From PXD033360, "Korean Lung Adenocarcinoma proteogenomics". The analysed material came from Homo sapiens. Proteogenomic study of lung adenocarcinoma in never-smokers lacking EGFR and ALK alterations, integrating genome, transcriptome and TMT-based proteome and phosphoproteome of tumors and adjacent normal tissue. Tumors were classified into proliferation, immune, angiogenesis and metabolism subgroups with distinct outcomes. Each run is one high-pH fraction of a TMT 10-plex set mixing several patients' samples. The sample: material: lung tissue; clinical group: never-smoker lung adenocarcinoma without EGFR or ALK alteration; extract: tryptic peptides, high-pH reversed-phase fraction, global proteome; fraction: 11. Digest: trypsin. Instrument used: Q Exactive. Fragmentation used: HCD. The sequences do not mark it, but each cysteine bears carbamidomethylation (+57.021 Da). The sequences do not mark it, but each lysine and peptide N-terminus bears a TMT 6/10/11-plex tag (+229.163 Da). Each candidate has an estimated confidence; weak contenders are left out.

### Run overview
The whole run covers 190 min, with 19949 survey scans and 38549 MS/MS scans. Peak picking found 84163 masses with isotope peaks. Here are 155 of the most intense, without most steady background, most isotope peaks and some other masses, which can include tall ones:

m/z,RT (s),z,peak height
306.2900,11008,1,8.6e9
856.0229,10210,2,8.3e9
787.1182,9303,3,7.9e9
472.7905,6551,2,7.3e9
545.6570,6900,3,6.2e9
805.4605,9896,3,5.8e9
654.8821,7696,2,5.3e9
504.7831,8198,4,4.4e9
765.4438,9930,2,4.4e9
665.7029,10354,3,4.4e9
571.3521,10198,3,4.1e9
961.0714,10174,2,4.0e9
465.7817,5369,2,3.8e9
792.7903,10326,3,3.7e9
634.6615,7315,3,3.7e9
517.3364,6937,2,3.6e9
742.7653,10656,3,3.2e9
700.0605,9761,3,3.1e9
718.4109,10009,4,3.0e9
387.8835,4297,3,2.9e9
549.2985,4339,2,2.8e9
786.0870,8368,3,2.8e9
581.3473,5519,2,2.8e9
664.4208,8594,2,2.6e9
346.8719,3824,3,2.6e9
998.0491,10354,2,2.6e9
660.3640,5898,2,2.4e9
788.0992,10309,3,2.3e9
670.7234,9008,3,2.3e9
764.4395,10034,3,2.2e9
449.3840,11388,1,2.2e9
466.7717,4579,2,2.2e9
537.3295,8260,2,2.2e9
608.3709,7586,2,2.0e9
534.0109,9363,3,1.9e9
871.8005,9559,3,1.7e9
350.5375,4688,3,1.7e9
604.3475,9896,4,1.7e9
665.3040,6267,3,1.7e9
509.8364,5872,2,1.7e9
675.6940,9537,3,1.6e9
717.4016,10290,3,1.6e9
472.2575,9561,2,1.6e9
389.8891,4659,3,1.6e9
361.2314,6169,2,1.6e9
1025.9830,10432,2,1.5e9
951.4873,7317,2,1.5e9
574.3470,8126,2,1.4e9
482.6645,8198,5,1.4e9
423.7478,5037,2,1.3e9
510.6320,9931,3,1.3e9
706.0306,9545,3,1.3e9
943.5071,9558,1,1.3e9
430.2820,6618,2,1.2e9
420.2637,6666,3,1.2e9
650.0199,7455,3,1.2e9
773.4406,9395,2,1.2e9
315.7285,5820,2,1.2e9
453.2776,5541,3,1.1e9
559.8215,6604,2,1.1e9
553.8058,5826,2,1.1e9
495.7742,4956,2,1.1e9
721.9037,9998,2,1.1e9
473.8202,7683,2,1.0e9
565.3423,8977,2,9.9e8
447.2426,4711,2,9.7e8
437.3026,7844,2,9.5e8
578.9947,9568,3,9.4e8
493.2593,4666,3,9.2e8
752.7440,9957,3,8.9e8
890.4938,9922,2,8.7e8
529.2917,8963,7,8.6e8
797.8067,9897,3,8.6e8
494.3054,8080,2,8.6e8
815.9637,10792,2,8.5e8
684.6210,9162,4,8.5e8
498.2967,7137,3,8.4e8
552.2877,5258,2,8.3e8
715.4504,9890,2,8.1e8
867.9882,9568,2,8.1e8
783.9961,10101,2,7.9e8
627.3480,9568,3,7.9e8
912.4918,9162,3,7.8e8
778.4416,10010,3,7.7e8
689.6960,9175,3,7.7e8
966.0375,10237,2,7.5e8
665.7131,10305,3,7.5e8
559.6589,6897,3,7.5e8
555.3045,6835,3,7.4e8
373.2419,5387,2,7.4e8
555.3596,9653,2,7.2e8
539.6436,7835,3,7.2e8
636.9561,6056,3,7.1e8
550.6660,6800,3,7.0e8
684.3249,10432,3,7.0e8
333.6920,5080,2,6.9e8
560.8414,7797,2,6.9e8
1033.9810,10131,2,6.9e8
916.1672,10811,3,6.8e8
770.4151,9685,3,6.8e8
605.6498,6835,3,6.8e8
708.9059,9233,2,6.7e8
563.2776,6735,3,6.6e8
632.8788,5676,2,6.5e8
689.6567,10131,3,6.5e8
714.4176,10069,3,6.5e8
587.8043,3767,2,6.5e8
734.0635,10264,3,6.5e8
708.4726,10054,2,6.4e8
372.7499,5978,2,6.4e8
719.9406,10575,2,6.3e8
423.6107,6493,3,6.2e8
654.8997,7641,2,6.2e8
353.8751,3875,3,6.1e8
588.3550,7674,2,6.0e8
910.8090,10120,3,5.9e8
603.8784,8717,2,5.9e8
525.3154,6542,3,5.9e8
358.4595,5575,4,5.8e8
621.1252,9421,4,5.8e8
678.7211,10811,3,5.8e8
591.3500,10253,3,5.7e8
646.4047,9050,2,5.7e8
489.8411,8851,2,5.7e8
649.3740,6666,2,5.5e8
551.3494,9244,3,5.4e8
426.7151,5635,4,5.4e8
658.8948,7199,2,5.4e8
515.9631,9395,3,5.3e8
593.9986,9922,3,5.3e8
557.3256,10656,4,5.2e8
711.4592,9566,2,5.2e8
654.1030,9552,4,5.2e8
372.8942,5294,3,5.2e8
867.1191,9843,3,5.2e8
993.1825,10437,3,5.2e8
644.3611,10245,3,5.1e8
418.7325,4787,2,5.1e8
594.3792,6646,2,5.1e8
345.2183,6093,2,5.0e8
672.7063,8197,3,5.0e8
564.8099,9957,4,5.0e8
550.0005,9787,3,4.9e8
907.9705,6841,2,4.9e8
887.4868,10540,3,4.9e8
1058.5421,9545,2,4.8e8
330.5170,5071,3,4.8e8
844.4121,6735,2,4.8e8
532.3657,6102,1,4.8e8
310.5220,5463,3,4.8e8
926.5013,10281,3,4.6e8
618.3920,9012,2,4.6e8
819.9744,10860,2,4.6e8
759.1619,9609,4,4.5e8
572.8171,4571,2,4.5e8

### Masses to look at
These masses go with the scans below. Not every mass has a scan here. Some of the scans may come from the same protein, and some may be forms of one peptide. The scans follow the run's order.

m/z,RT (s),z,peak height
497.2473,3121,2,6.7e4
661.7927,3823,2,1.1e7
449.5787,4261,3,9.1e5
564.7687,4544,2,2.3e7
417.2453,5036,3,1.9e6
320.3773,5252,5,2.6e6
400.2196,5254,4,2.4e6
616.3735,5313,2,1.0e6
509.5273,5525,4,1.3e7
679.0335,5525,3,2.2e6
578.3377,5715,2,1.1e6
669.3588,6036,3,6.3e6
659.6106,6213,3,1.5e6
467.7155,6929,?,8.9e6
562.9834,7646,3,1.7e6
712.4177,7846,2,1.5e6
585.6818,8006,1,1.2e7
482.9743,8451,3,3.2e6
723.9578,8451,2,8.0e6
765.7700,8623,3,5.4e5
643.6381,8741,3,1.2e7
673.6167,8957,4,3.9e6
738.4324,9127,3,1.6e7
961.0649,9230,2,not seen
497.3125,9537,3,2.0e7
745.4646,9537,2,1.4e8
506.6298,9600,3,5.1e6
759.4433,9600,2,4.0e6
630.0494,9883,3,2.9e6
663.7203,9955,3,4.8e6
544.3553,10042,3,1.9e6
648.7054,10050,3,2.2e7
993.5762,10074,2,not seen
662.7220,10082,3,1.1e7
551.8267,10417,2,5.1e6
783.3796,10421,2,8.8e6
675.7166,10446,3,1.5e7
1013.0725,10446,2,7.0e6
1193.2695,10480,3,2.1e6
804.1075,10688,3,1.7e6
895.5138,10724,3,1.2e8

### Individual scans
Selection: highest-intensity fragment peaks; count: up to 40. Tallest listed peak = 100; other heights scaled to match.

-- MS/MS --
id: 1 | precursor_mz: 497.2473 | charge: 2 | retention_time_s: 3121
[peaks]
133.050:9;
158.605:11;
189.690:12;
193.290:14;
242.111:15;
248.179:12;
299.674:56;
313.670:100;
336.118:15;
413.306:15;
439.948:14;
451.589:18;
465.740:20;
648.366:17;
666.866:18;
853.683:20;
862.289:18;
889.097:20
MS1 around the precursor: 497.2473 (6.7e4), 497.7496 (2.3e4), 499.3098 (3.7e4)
Proposed sequence: unidentified

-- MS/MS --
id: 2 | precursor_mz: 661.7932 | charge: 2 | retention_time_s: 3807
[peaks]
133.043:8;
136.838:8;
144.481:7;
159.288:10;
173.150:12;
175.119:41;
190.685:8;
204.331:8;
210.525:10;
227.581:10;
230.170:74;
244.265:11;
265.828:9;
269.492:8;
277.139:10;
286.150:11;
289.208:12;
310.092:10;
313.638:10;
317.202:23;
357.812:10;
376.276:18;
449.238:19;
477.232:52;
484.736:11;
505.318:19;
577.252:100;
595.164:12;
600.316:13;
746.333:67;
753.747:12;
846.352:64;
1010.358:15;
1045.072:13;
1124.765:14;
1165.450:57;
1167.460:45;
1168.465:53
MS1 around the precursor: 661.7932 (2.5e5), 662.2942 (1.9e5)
Proposed sequence: SCPGDCNQR (0.95)
From: Tenascin-X (TNXB, P22105)
Peak identities:
133.043  immonium C(cam)
175.119  y1
230.170  intact tag
286.150  y2-NH3
289.208  a1
317.202  b1
449.238  a2
477.232  b2
577.252  y4
746.333  b5
846.352  y7

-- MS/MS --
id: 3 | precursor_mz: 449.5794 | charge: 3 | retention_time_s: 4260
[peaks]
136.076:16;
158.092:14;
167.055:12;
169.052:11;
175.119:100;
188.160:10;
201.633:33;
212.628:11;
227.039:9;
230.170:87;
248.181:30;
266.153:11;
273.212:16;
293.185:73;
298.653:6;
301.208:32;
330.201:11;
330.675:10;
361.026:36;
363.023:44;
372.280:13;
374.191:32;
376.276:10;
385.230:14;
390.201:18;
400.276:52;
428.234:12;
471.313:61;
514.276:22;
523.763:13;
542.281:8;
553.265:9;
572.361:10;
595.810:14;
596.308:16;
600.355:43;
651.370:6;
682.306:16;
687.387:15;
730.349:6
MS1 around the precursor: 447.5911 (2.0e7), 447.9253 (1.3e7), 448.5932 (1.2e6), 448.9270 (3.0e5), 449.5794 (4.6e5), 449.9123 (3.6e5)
Proposed sequence: AVAESEEARR (0.99)
From: Rootletin (CROCC, Q5TZA2)
Peak identities:
158.092  y1-NH3
175.119  y1
201.633  y3++
230.170  intact tag
266.153  y4++
273.212  a1
301.208  b1
330.675  y5++
372.280  a2
374.191  y6++
385.230  y3-NH3
400.276  b2
471.313  b3
514.276  y4-NH3
523.763  y9++
572.361  a4
600.355  b4
687.387  b5
730.349  y6-NH3

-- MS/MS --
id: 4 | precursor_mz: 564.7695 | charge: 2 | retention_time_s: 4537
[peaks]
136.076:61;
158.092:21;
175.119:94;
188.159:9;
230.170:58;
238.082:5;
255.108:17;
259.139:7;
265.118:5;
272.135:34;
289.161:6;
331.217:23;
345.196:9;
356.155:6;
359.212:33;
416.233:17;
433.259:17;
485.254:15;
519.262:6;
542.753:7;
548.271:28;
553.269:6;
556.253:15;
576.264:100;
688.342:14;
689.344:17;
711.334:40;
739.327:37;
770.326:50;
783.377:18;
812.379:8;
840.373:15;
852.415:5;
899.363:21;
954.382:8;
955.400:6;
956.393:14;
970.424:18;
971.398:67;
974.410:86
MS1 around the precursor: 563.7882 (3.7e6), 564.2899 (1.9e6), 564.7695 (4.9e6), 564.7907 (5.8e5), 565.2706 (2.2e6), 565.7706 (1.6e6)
Proposed sequence: EGCYTNR (0.99)
From: GTPase IMAP family member 4 (GIMAP4, Q9NUV9)
Peak identities:
136.076  immonium Y
158.092  y1-NH3
175.119  y1
230.170  intact tag
265.118  int. YT
272.135  y2-NH3
289.161  y2
331.217  a1
359.212  b1
416.233  b2
548.271  a3
553.269  y4
556.253  parent-NH3++
576.264  b3
711.334  a4
739.327  b4
770.326  y6
812.379  a5
840.373  b5

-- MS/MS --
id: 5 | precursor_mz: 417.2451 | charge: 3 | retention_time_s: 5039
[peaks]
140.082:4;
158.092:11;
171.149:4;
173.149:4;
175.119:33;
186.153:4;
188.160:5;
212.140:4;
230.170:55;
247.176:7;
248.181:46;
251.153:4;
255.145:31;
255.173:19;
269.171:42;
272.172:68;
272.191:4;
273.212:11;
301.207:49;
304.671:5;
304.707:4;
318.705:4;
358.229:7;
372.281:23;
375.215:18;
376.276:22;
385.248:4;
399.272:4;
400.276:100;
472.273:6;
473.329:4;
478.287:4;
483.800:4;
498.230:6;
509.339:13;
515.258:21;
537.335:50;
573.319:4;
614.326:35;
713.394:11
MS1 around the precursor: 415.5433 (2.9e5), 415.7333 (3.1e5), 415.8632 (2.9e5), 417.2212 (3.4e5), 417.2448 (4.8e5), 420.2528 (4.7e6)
Proposed sequence: AVHVVNEPR (0.99)
From: Alpha-tocopherol transfer protein-like (TTPAL, Q9BTX7)
Peak identities:
158.092  y1-NH3
175.119  y1
230.170  intact tag
255.145  y2-NH3
269.171  b3++
272.172  y2
273.212  a1
301.207  b1
318.705  b4++
372.281  a2
400.276  b2
498.230  y4-NH3
509.339  a3
515.258  y4
537.335  b3
614.326  y5
713.394  y6

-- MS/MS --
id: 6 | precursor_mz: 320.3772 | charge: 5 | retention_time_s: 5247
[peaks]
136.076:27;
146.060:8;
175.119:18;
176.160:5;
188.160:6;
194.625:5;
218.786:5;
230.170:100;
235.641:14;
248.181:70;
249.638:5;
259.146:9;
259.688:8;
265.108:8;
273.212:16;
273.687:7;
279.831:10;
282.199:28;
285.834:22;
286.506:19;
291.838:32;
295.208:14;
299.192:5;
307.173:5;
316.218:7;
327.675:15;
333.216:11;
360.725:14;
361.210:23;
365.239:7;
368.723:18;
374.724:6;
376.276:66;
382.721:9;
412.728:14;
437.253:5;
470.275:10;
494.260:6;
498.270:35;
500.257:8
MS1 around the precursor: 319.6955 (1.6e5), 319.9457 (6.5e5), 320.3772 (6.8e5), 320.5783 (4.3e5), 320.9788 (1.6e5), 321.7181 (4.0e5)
Proposed sequence: MHLYGLHEGRR (0.99)
From: Tenascin-X (TNXB, P22105)
Peak identities:
136.076  immonium Y
175.119  y1
194.625  y3++
218.786  y5+++
230.170  intact tag
249.638  b2++
259.146  y4++
327.675  y5++
333.216  a1
361.210  b1
412.728  y7++
470.275  a2
494.260  y8++
498.270  b2
500.257  y4-NH3

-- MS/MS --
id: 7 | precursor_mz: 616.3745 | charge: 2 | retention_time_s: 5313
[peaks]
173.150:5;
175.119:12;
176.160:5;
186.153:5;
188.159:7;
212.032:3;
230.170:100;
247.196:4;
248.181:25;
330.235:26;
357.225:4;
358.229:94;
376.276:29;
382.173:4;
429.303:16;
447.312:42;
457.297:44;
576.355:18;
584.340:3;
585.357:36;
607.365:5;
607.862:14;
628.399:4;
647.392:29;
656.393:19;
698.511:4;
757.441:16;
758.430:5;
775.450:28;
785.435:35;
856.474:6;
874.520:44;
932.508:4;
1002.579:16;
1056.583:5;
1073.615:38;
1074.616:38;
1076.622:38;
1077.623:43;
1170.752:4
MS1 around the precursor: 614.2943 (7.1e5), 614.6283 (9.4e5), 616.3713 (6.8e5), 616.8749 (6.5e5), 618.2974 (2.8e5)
Proposed sequence: QVQAEAK (0.99)
From: Immunoglobulin heavy constant mu (IGHM, P01871) (or a close relative)
Peak identities:
230.170  intact tag
330.235  a1
358.229  b1
376.276  y1
429.303  a2
447.312  y2
457.297  b2
576.355  y3
585.357  b3
607.365  parent-H2O++
607.862  parent-NH3++
628.399  a4
647.392  y4
656.393  b4
757.441  y5-H2O
758.430  y5-NH3
775.450  y5
785.435  b5
856.474  b6
874.520  y6

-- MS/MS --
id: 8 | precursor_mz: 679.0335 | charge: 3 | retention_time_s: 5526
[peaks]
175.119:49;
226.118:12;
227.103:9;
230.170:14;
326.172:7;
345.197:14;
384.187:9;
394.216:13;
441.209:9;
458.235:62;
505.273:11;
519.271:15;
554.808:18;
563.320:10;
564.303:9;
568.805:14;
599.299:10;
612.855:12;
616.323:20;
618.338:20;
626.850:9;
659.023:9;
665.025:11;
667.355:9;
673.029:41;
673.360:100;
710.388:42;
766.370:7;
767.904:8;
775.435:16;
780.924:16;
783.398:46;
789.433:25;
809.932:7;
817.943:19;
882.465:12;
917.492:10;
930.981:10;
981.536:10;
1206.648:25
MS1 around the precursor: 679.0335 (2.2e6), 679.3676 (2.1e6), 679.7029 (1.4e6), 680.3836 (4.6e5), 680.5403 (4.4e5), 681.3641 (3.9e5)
Proposed sequence: DRDGRPQVVPVEGPER (0.99)
From: Tenascin-X (TNXB, P22105)
Peak identities:
175.119  y1
226.118  int. PQ
227.103  int. PE
230.170  intact tag
326.172  int. PVE
345.197  b1
384.187  y3-NH3
441.209  y4-NH3
458.235  y4
519.271  b7-NH3++
564.303  y15+++
568.805  b8-NH3++
599.299  b3-NH3
616.323  b3
618.338  b9-NH3++
626.850  b9++
673.029  parent-H2O+++
673.360  parent-NH3+++
710.388  y13++
766.370  y7-NH3
767.904  y14++
780.924  b12-NH3++
783.398  y7
789.433  b12++
817.943  b13++
882.465  y8
981.536  y9
1206.648  y11

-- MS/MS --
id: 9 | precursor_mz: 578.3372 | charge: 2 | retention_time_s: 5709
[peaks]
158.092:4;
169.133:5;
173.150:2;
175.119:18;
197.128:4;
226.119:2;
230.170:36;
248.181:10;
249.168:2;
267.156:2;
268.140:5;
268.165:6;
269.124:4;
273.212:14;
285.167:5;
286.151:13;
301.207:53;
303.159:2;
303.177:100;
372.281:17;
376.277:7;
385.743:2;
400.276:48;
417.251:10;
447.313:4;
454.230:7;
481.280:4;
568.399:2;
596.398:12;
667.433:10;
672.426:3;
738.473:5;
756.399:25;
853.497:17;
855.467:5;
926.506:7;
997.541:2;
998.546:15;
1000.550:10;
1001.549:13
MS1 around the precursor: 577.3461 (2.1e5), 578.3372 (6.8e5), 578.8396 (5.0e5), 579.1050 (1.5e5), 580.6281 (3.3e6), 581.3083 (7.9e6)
Proposed sequence: AVPVAADQR (0.99)
From: Tenascin-X (TNXB, P22105)
Peak identities:
158.092  y1-NH3
169.133  int. VP-CO
175.119  y1
197.128  int. VP
230.170  intact tag
268.165  int. PVA
273.212  a1
285.167  y2-H2O
286.151  y2-NH3
301.207  b1
303.177  y2
372.281  a2
400.276  b2
454.230  int. PVAAD
568.399  a4
596.398  b4
667.433  b5
738.473  b6
756.399  y7
853.497  b7
855.467  y8

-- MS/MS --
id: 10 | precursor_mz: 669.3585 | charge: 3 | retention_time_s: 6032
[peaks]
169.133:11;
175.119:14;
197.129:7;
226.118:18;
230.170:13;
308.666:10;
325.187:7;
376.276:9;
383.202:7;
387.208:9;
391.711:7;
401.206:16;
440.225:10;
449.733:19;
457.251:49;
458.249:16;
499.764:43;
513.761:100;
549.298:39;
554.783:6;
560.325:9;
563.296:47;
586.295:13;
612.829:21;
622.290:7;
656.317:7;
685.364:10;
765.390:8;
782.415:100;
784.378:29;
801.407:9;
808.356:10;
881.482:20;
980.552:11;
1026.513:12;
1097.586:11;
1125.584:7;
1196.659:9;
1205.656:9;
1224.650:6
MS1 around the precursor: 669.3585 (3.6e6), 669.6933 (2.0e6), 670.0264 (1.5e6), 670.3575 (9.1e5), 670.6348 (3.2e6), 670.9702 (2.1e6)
Proposed sequence: DRDGQPQVVPVEGPQR (0.99)
From: Tenascin-X (TNXB, P22105)
Peak identities:
169.133  int. VP-CO
175.119  y1
197.129  int. VP
226.118  int. QP
230.170  intact tag
308.666  b3++
325.187  int. PQV
383.202  y3-NH3
391.711  y7++
401.206  b5++
440.225  y4-NH3
449.733  b6++
457.251  y4
513.761  b7++
554.783  b8-NH3++
563.296  b8++
586.295  y5
612.829  b9++
656.317  b4-NH3
685.364  y6
765.390  y7-NH3
782.415  y7
784.378  b5-NH3
801.407  b5
881.482  y8
980.552  y9
1026.513  b7
1097.586  a8
1125.584  b8
1196.659  a9
1205.656  y11
1224.650  b9

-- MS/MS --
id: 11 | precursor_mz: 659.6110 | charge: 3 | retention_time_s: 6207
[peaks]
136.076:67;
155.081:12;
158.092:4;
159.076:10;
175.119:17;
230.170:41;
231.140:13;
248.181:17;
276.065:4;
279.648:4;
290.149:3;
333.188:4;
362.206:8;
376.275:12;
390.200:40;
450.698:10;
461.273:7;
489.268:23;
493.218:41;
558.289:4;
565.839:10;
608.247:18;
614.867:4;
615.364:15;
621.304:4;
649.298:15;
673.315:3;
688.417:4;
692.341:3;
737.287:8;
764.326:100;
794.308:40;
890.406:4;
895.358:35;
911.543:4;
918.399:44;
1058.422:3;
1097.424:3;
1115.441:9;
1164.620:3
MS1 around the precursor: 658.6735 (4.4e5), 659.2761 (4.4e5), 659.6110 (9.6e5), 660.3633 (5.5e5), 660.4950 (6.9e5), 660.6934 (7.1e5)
Proposed sequence: CVCDPGYTGEDCGTR picked at isotope +1 (0.99)
From: Tenascin-X (TNXB, P22105)
Peak identities:
136.076  immonium Y
155.081  int. PG
158.092  y1-NH3
159.076  int. TG
175.119  y1
230.170  intact tag
276.065  int. CD
333.188  y3
362.206  a1
390.200  b1
461.273  a2
489.268  b2
493.218  y4
608.247  y5
621.304  a3
649.298  b3
737.287  y6
764.326  b4
794.308  y7
890.406  a6
895.358  y8
918.399  b6
1058.422  y9
1097.424  y10-H2O
1115.441  y10

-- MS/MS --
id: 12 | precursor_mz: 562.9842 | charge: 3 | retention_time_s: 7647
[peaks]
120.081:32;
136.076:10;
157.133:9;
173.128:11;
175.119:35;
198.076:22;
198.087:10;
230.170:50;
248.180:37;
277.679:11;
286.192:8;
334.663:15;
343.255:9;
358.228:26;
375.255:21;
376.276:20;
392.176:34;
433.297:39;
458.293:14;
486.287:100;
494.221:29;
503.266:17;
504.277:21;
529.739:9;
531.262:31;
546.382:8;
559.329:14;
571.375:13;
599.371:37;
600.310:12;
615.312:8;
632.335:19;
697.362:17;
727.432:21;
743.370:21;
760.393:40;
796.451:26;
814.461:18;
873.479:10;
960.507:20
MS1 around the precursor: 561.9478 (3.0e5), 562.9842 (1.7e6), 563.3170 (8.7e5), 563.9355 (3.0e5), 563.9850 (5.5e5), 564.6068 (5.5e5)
Proposed sequence: QQIQSIQQSIER (0.99)
From: NHP2-like protein 1 (SNU13, P55769)
Peak identities:
175.119  y1
230.170  intact tag
358.228  b1
458.293  a2
486.287  b2
504.277  y4
571.375  a3
599.371  b3
615.312  y5-NH3
632.335  y5
727.432  b4
743.370  y6-NH3
760.393  y6
796.451  b5-H2O
814.461  b5
873.479  y7
960.507  y8

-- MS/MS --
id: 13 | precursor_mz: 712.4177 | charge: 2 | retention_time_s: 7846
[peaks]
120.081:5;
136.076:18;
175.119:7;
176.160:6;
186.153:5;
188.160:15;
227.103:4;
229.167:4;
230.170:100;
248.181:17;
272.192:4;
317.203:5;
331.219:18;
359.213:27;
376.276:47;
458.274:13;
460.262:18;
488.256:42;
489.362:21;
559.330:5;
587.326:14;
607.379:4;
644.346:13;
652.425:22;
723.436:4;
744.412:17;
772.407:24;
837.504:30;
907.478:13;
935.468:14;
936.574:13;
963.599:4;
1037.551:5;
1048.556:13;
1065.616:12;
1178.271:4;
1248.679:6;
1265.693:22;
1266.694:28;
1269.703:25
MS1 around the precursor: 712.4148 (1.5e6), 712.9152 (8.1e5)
Proposed sequence: EEVGQYLK (0.90)
From: Putative peptidyl-tRNA hydrolase PTRHD1 (PTRHD1, Q6GMV3)
Peak identities:
136.076  immonium Y
230.170  intact tag
331.219  a1
359.213  b1
376.276  y1
460.262  a2
488.256  b2
489.362  y2
559.330  a3
587.326  b3
644.346  b4
652.425  y3
744.412  a5
772.407  b5
837.504  y5
907.478  a6
935.468  b6
936.574  y6
1048.556  b7
1065.616  y7

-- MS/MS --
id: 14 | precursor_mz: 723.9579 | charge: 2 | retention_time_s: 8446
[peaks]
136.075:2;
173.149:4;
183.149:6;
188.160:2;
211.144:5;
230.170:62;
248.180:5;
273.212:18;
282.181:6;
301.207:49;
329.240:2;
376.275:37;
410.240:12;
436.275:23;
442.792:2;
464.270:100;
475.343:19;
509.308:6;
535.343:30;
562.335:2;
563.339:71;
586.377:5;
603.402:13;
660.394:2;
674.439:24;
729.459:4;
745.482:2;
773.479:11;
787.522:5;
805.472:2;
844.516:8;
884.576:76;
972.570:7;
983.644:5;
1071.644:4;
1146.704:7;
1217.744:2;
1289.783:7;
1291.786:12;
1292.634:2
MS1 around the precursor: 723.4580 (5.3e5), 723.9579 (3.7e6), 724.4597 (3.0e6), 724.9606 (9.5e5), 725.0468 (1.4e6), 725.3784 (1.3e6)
Proposed sequence: AYVPIAQVK (0.99)
From: Transmembrane glycoprotein NMB (GPNMB, Q14956)
Peak identities:
136.075  immonium Y
183.149  int. PI-CO
211.144  int. PI
230.170  intact tag
273.212  a1
282.181  int. PIA
301.207  b1
376.275  y1
410.240  int. PIAQ
436.275  a2
442.792  y6++
464.270  b2
475.343  y2
509.308  int. PIAQV
535.343  a3
563.339  b3
586.377  y3-NH3
603.402  y3
660.394  b4
674.439  y4
745.482  a5
773.479  b5
787.522  y5
844.516  b6
884.576  y6
972.570  b7
983.644  y7
1071.644  b8
1146.704  y8

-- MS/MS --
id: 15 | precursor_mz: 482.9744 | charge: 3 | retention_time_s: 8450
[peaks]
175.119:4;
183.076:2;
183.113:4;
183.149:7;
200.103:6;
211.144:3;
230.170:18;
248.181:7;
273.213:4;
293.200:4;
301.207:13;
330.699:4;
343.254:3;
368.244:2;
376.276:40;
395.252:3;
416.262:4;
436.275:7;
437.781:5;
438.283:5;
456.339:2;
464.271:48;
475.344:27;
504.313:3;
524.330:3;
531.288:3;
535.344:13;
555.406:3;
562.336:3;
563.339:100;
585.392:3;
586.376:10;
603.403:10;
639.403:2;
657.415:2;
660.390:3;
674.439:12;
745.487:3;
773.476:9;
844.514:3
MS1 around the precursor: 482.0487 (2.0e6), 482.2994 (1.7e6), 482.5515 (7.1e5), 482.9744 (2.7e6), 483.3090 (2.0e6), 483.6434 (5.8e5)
Same neutral mass as scan 14, in a different charge state and at about the same time. The peaks in common include scan 14's b3, b4, b5, b6, y1, y2, y3 and y4.
Proposed sequence: AYVPIAQVK (0.99)
From: Transmembrane glycoprotein NMB (GPNMB, Q14956)
Peak identities:
183.149  int. PI-CO
200.103  int. AQ
211.144  int. PI
230.170  intact tag
273.213  a1
301.207  b1
376.276  y1
436.275  a2
464.271  b2
475.344  y2
535.344  a3
563.339  b3
585.392  y3-H2O
586.376  y3-NH3
603.403  y3
657.415  y4-NH3
660.390  b4
674.439  y4
773.476  b5
844.514  b6

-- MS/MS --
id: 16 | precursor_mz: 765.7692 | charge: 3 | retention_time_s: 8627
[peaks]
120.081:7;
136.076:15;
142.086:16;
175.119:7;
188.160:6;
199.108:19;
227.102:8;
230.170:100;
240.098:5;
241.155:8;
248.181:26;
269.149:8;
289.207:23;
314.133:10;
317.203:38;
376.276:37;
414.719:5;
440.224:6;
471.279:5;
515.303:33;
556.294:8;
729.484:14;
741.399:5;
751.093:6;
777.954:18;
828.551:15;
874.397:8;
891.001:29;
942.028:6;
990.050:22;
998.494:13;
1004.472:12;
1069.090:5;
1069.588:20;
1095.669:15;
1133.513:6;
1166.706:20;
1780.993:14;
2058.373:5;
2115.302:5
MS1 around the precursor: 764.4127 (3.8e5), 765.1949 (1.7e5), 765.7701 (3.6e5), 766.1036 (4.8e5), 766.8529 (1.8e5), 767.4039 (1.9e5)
Proposed sequence: SPTPESSTIASYVTLRK (0.90)
From: Pleckstrin homology domain-containing family A member 5 (PLEKHA5, Q9HAU0)
Peak identities:
136.076  immonium Y
199.108  int. PT
227.102  int. PE
230.170  intact tag
289.207  a1
314.133  int. PES
317.203  b1
376.276  y1
515.303  b3
729.484  y4-NH3
741.399  b5
777.954  y12++
828.551  y5-NH3
891.001  y14++
990.050  y16++
998.494  b8-H2O
1095.669  y7
1166.706  y8
1780.993  y14

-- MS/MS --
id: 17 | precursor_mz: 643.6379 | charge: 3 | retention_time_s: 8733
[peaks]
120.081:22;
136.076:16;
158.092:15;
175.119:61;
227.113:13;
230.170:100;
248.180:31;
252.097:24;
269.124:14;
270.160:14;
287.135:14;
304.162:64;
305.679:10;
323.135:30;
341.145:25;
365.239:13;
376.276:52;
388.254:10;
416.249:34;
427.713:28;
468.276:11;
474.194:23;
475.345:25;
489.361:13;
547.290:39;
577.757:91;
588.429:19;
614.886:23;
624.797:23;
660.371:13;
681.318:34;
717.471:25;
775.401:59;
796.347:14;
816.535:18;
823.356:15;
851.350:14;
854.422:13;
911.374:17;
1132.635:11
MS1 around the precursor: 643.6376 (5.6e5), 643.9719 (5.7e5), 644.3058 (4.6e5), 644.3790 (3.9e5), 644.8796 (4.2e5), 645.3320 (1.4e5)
Proposed sequence: WMIDSRDDFTEER (0.99)
From: Succinate dehydrogenase [ubiquinone] iron-sulfur subunit, mitochondrial (SDHB, P21912)
Peak identities:
120.081  immonium F
158.092  y1-NH3
175.119  y1
230.170  intact tag
287.135  y2-NH3
304.162  y2
388.254  a1
416.249  b1
474.194  int. DSRD
547.290  b2
577.757  y9++
624.797  b8++
660.371  b3
681.318  y5
775.401  b4
796.347  y6
911.374  y7

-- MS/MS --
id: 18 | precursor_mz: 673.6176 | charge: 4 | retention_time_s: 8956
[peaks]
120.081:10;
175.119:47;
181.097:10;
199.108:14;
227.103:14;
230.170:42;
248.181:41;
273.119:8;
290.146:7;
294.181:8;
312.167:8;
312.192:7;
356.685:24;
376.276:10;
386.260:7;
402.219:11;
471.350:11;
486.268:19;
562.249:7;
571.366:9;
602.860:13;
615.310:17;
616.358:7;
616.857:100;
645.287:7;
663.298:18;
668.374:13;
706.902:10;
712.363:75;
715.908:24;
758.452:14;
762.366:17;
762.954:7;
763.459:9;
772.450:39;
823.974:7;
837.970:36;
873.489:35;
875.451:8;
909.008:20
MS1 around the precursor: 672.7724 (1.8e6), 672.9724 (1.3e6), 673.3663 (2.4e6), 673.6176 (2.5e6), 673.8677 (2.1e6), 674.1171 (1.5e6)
Proposed sequence: GDCTVLKPTLMAAVPEIM(ox)DR (0.85)
From: Long-chain-fatty-acid--CoA ligase 4 (ACSL4, O60488)
Peak identities:
175.119  y1
181.097  int. PT-H2O
199.108  int. PT
227.103  int. PE
230.170  intact tag
273.119  y2-NH3
290.146  y2
294.181  int. PTL-H2O
312.192  int. PTL
402.219  b2
471.350  int. LK
486.268  y4-CH4SO
562.249  b3
615.310  y5-CH4SO
616.857  b7++
645.287  b4-H2O
663.298  b4
706.902  b9-H2O++
712.363  y6-CH4SO
715.908  b9++
762.366  b5
772.450  b10++
837.970  b11++
873.489  b12++
875.451  b6
909.008  b13++

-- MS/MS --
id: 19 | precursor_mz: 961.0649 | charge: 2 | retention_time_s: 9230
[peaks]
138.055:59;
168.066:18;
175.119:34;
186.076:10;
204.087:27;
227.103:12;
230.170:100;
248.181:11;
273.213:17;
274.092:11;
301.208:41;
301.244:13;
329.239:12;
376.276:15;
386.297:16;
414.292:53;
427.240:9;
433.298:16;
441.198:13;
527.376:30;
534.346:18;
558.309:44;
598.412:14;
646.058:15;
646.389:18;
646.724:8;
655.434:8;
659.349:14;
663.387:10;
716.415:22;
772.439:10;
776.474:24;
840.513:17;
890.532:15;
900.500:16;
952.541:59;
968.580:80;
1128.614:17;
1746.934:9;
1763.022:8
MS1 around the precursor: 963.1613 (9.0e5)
Proposed sequence: unassigned

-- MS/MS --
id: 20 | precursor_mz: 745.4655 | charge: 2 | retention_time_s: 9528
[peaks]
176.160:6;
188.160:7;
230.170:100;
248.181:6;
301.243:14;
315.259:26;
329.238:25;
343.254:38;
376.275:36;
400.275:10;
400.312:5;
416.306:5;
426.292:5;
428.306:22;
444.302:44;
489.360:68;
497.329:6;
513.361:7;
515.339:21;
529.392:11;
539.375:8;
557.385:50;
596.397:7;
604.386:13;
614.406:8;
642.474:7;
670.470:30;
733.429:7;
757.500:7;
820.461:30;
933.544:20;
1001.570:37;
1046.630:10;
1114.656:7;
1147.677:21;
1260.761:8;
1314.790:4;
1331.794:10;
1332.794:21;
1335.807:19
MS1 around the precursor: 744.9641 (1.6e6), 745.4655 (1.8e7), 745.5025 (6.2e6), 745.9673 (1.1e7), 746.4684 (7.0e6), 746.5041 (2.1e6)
Proposed sequence: LTLISEDIK (0.99)
From: Tyrosine-protein phosphatase non-receptor type 1 (PTPN1, P18031)
Peak identities:
230.170  intact tag
315.259  a1
343.254  b1
376.275  y1
416.306  a2
426.292  b2-H2O
444.302  b2
489.360  y2
529.392  a3
539.375  b3-H2O
557.385  b3
604.386  y3
642.474  a4
670.470  b4
733.429  y4
757.500  b5
820.461  y5
933.544  y6
1001.570  b7
1046.630  y7
1114.656  b8
1147.677  y8

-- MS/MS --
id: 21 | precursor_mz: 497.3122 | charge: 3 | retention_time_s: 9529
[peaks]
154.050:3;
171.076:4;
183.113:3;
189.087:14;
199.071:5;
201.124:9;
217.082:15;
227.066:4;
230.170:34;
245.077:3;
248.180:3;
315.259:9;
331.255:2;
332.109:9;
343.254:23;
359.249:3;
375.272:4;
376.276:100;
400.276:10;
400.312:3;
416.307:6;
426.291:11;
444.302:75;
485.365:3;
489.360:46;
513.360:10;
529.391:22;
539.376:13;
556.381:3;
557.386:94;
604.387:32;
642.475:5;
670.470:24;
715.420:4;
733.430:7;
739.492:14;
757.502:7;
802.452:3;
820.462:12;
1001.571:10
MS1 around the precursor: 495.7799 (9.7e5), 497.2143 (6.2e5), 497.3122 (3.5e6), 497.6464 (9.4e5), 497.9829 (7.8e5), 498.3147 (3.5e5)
The same neutral mass as scan 20, at another charge and at about the same time. Shared peaks include that scan's b4, b5, b7, y1, y2, y3, y4 and y5.
Proposed sequence: LTLISEDIK (0.99)
From: Tyrosine-protein phosphatase non-receptor type 1 (PTPN1, P18031)
Peak identities:
183.113  int. IS-H2O
189.087  int. SE-CO
199.071  int. SE-H2O
201.124  int. IS
217.082  int. SE
227.066  int. ED-H2O
230.170  intact tag
245.077  int. ED
315.259  a1
332.109  int. SED
343.254  b1
359.249  y1-NH3
376.276  y1
416.307  a2
426.291  b2-H2O
444.302  b2
489.360  y2
529.391  a3
539.376  b3-H2O
557.386  b3
604.387  y3
642.475  a4
670.470  b4
715.420  y4-H2O
733.430  y4
739.492  b5-H2O
757.502  b5
802.452  y5-H2O
820.462  y5
1001.571  b7

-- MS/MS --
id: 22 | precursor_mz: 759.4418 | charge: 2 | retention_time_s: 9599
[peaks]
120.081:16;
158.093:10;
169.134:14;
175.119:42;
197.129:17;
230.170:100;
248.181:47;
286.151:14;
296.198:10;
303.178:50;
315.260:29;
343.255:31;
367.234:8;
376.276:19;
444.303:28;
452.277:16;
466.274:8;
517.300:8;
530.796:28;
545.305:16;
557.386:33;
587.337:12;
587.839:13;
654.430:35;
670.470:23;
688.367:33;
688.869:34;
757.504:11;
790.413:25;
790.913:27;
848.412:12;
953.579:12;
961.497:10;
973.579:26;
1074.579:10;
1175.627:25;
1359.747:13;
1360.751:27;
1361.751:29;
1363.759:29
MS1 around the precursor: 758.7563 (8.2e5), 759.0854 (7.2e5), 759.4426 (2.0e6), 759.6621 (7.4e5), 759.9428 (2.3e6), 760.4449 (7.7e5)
Proposed sequence: LTLLSSELEQR (0.99)
From: Coiled-coil domain-containing protein 92 (CCDC92, Q53HC0)
Peak identities:
158.093  y1-NH3
175.119  y1
230.170  intact tag
286.151  y2-NH3
303.178  y2
315.260  a1
343.255  b1
444.303  b2
545.305  y4
557.386  b3
670.470  b4
757.504  b5
848.412  y7
961.497  y8
973.579  b7
1074.579  y9
1175.627  y10

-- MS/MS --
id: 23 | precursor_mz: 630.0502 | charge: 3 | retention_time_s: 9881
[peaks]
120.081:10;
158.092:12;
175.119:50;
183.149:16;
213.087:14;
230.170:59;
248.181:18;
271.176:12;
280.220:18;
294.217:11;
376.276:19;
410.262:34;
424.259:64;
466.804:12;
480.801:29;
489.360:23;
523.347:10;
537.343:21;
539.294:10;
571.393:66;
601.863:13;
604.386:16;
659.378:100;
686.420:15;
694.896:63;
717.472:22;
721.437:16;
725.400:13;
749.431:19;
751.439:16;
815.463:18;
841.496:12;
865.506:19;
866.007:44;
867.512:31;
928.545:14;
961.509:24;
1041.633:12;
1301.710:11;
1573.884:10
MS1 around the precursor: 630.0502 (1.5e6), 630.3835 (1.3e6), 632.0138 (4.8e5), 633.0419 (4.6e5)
Proposed sequence: KMELLEDALVLR (0.99)
From: Synaptosomal-associated protein 47 (SNAP47, Q5SQN1)
Peak identities:
158.092  y1-NH3
175.119  y1
230.170  intact tag
271.176  y2-NH3
294.217  b1++
424.259  b3++
480.801  b4++
537.343  b5++
571.393  y5
601.863  b6++
659.378  b7++
686.420  y6
694.896  b8++
751.439  b9++
815.463  y7
928.545  y8
1041.633  y9
1301.710  y11

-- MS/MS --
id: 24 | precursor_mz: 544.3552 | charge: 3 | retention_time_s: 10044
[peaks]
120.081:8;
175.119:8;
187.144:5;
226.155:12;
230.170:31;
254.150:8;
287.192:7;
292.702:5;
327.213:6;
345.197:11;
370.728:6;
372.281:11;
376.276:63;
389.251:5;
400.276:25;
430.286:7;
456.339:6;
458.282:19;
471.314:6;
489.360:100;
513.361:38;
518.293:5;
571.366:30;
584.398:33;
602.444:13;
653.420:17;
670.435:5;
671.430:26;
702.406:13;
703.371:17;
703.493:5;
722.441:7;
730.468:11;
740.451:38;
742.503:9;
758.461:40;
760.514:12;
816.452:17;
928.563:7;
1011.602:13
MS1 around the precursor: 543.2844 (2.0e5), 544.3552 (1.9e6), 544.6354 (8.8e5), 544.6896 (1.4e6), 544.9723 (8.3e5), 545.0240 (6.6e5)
Proposed sequence: GIIASSIGTILK (0.99)
From: CTP synthase 2 (CTPS2, Q9NRF8)
Peak identities:
230.170  intact tag
287.192  b1
372.281  a2
376.276  y1
400.276  b2
489.360  y2
513.361  b3
584.398  b4
602.444  y3
653.420  b5-H2O
671.430  b5
703.493  y4
730.468  a6
740.451  b6-H2O
742.503  y5-H2O
758.461  b6
760.514  y5
928.563  b8
1011.602  b9-H2O

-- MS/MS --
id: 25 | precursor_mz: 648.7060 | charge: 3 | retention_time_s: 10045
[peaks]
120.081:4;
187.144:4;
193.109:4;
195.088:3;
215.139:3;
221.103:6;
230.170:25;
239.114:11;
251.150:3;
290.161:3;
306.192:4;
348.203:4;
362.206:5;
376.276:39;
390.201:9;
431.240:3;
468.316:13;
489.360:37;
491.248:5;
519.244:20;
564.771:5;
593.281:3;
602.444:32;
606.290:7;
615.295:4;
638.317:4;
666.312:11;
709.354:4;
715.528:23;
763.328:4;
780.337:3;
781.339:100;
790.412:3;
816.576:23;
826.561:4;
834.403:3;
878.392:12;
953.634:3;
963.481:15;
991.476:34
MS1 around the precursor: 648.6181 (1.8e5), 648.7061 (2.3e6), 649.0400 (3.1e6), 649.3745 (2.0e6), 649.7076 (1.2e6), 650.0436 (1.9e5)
Proposed sequence: CEFDPLHTLLLK (0.99)
From: Cordon-bleu protein-like 1 (COBLL1, Q53SF7)
Peak identities:
120.081  immonium F
187.144  int. TL-CO
215.139  int. TL
221.103  int. HT-H2O
230.170  intact tag
239.114  int. HT
251.150  int. LH
348.203  int. PLH
362.206  a1
376.276  y1
390.201  b1
468.316  y6-H2O++
489.360  y2
491.248  a2
519.244  b2
564.771  b7++
602.444  y3
606.290  b8-H2O++
615.295  b8++
638.317  a3
666.312  b3
715.528  y4
763.328  b4-H2O
781.339  b4
816.576  y5
878.392  b5
953.634  y6
963.481  a6
991.476  b6

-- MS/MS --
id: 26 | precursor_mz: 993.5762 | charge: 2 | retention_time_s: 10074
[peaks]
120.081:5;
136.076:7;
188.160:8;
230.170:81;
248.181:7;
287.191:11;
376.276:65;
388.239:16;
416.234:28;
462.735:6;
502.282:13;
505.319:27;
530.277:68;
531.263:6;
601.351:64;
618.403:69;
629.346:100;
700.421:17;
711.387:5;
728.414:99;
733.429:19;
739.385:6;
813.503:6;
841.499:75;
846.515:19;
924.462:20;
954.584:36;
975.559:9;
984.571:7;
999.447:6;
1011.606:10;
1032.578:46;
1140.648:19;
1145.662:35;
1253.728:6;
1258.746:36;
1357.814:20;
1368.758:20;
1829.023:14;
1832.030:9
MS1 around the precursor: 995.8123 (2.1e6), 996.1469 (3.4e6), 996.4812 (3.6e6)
Proposed sequence: GENVVLLGEIDLEK (0.99)
From: U6 snRNA-associated Sm-like protein LSm1 (LSM1, O15116)
Peak identities:
230.170  intact tag
287.191  b1
376.276  y1
388.239  a2
416.234  b2
502.282  a3
505.319  y2
530.277  b3
601.351  a4
618.403  y3
629.346  b4
700.421  a5
711.387  b5-NH3
728.414  b5
733.429  y4
813.503  a6
841.499  b6
846.515  y5
954.584  b7
975.559  y6
984.571  parent-H2O++
1011.606  b8
1032.578  y7
1140.648  b9
1145.662  y8
1253.728  b10
1258.746  y9
1357.814  y10
1368.758  b11

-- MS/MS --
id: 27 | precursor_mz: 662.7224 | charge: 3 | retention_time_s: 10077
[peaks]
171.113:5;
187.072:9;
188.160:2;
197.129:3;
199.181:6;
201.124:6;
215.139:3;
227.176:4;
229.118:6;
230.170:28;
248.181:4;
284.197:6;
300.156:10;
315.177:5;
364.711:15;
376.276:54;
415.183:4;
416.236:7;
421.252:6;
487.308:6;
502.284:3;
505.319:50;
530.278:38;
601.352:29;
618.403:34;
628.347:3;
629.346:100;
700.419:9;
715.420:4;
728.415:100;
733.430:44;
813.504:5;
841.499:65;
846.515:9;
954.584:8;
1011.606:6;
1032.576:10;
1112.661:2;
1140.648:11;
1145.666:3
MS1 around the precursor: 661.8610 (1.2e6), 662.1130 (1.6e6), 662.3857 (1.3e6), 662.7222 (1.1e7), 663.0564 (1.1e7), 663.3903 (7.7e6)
The same neutral mass as scan 26, in a different charge state and at about the same time. Recurring here: scan 26's b9, y1, y2, y3, y4, y5, y7 and y8.
Proposed sequence: GENVVLLGEIDLEK (0.99)
From: U6 snRNA-associated Sm-like protein LSm1 (LSM1, O15116)
Peak identities:
171.113  int. LG
187.072  int. GE
199.181  int. LL-CO
201.124  int. ID-CO
227.176  int. LL
229.118  int. ID
230.170  intact tag
284.197  int. LLG
300.156  int. LGE
376.276  y1
415.183  int. GEID
416.236  b2
487.308  y2-H2O
502.284  a3
505.319  y2
530.278  b3
601.352  a4
618.403  y3
629.346  b4
700.419  a5
715.420  y4-H2O
728.415  b5
733.430  y4
813.504  a6
841.499  b6
846.515  y5
954.584  b7
1011.606  b8
1032.576  y7
1140.648  b9
1145.666  y8

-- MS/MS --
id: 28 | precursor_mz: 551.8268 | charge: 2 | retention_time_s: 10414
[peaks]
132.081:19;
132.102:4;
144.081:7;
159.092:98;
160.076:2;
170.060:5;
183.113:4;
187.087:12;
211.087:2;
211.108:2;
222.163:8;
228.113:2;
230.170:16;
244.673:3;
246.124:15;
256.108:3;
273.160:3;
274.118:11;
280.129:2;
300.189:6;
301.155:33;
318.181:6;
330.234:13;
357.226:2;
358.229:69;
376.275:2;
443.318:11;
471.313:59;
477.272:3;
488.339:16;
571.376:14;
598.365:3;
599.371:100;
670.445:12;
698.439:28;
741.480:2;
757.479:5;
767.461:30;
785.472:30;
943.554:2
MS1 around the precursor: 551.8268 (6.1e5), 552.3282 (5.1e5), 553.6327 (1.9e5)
Proposed sequence: QIQVSWL (0.99)
From: Immunoglobulin heavy constant mu (IGHM, P01871)
Peak identities:
132.102  y1
159.092  immonium W
230.170  intact tag
246.124  int. SW-CO
256.108  int. SW-H2O
274.118  int. SW
318.181  y2
330.234  a1
358.229  b1
443.318  a2
471.313  b2
571.376  a3
599.371  b3
670.445  a4
698.439  b4
757.479  a5
767.461  b5-H2O
785.472  b5

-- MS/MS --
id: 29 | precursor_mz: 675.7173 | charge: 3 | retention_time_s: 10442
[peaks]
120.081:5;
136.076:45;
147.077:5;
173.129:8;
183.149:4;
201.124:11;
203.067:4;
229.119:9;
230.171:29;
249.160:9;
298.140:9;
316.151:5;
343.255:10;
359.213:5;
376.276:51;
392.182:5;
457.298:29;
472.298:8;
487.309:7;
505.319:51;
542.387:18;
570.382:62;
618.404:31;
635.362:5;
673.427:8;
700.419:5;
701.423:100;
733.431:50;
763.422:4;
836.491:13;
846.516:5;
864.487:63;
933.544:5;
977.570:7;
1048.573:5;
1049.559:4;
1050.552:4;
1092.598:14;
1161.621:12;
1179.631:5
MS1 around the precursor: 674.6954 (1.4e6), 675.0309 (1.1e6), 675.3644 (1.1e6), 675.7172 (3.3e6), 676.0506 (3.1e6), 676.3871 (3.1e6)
Proposed sequence: LNLMYIDSIDLEK (0.99)
From: CTP synthase 2 (CTPS2, Q9NRF8)
Peak identities:
136.076  immonium Y
173.129  int. SI-CO
201.124  int. SI
203.067  int. DS
229.119  int. ID
230.171  intact tag
298.140  int. IDS-H2O
316.151  int. IDS
343.255  b1
376.276  y1
392.182  int. YID
457.298  b2
487.309  y2-H2O
505.319  y2
542.387  a3
570.382  b3
618.404  y3
673.427  a4
701.423  b4
733.431  y4
836.491  a5
846.516  y5
864.487  b5
933.544  y6
977.570  b6
1048.573  y7
1092.598  b7
1161.621  b8-H2O
1179.631  b8

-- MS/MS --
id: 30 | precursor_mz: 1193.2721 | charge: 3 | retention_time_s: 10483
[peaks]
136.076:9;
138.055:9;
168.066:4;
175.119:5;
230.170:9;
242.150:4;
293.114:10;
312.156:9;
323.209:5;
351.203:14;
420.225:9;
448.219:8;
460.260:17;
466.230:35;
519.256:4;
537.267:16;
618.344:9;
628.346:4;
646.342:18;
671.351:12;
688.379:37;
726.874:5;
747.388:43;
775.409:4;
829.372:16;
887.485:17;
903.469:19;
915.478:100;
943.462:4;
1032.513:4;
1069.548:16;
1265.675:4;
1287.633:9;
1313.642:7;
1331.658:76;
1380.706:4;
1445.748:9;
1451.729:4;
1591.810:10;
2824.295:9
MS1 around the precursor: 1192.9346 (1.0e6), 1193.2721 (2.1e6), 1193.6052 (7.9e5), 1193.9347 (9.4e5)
Proposed sequence: TEWTPAPGPVDAYEIQFIPTTEGASPPFTAR picked at isotope +2 (0.98)
From: Tenascin-X (TNXB, P22105)
Peak identities:
136.076  immonium Y
175.119  y1
230.170  intact tag
242.150  int. IQ
293.114  int. YE
312.156  int. PVD
351.203  int. PGPV
420.225  int. PAPGP
460.260  b2
466.230  int. PGPVD
537.267  int. PGPVDA
618.344  a3
646.342  b3
671.351  y6-NH3
688.379  y6
747.388  b4
775.409  y7
887.485  a6
903.469  y9
915.478  b6
1032.513  y10
1069.548  b8
1265.675  b10
1313.642  y13-H2O
1331.658  y13
1380.706  b11
1451.729  b12
1591.810  y15

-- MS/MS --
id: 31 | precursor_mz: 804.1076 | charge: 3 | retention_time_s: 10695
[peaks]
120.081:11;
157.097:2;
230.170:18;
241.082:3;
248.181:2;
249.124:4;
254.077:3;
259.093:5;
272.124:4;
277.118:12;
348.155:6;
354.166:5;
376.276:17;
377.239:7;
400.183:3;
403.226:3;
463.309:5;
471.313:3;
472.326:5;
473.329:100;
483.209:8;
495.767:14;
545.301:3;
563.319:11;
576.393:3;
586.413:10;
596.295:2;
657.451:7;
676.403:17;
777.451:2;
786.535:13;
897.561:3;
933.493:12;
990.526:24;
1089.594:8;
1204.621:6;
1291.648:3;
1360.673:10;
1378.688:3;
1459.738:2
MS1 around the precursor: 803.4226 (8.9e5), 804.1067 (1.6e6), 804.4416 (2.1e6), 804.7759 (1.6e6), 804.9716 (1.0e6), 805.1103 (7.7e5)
Proposed sequence: FWLEQGVDSSVFEALPK (0.99)
From: Out at first protein homolog (OAF, Q86UD1)
Peak identities:
120.081  immonium F
157.097  int. GV
230.170  intact tag
249.124  int. FE-CO
272.124  int. GVD
277.118  int. FE
348.155  int. FEA
376.276  y1
377.239  b1
400.183  int. QGVD
473.329  y2
563.319  b2
586.413  y3
657.451  y4
676.403  b3
990.526  b6
1089.594  b7
1204.621  b8
1291.648  b9
1360.673  b10-H2O
1378.688  b10
1459.738  b11-H2O

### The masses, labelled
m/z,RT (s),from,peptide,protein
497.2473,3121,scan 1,unlabelled,-
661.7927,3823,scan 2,SCPGDCNQR,TNXB
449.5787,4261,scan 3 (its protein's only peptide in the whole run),AVAESEEARR,CROCC (rests on one peptide)
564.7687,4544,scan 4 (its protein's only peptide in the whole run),EGCYTNR,GIMAP4 (rests on one peptide)
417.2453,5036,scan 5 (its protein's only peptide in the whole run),AVHVVNEPR,TTPAL (rests on one peptide)
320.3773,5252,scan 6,MHLYGLHEGRR,TNXB
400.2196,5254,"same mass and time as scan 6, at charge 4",MHLYGLHEGRR,TNXB
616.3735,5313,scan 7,QVQAEAK,IGHM (or a close relative)
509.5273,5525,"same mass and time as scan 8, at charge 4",DRDGRPQVVPVEGPER,TNXB
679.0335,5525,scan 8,DRDGRPQVVPVEGPER,TNXB
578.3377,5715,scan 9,AVPVAADQR,TNXB
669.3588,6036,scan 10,DRDGQPQVVPVEGPQR,TNXB
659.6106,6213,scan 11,CVCDPGYTGEDCGTR picked at isotope +1,TNXB
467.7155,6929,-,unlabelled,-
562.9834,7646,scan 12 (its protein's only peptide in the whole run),QQIQSIQQSIER,SNU13 (rests on one peptide)
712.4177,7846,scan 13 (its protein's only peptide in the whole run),EEVGQYLK,PTRHD1 (rests on one peptide)
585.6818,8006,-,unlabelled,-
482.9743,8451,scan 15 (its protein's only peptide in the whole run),AYVPIAQVK,GPNMB (rests on one peptide)
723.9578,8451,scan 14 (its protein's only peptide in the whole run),AYVPIAQVK,GPNMB (rests on one peptide)
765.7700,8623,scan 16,SPTPESSTIASYVTLRK,PLEKHA5
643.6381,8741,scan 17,WMIDSRDDFTEER,SDHB
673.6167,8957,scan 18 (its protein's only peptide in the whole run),GDCTVLKPTLMAAVPEIM(ox)DR,ACSL4 (rests on one peptide)
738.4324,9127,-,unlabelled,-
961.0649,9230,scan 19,unlabelled,-
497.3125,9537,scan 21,LTLISEDIK,PTPN1
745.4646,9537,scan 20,LTLISEDIK,PTPN1
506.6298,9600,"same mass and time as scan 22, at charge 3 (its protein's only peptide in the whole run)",LTLLSSELEQR,CCDC92 (rests on one peptide)
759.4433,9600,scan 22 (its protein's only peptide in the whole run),LTLLSSELEQR,CCDC92 (rests on one peptide)
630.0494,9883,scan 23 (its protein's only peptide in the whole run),KMELLEDALVLR,SNAP47 (rests on one peptide)
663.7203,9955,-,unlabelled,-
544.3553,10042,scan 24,GIIASSIGTILK,CTPS2
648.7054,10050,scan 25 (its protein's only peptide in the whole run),CEFDPLHTLLLK,COBLL1 (rests on one peptide)
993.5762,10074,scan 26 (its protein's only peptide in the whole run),GENVVLLGEIDLEK,LSM1 (rests on one peptide)
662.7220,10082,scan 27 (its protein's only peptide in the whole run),GENVVLLGEIDLEK,LSM1 (rests on one peptide)
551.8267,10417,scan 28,QIQVSWL,IGHM
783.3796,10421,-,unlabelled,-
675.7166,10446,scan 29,LNLMYIDSIDLEK,CTPS2
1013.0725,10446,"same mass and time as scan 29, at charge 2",LNLMYIDSIDLEK,CTPS2
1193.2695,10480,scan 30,TEWTPAPGPVDAYEIQFIPTTEGASPPFTAR picked at isotope +2,TNXB
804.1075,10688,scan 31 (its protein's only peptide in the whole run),FWLEQGVDSSVFEALPK,OAF (rests on one peptide)
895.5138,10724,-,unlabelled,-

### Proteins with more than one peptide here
- Scans 2, 6, 8, 9, 10, 11 and 30: 7 peptides of Tenascin-X (TNXB, P22105). These scans cover residues 326-340, 403-411, 767-797, 1098-1113, 1195-1210, 2161-2171 and 3492-3500 of its 4244 residues.
- Scans 7 and 28: 2 peptides of Immunoglobulin heavy constant mu (IGHM, P01871). These scans cover residues 143-149 and 163-169 of its 474 residues. 1 of the peptides could also come from a close relative.
- Scans 24 and 29: 2 peptides of CTP synthase 2 (CTPS2, Q9NRF8). These scans cover residues 17-28 and 332-344 of its 586 residues.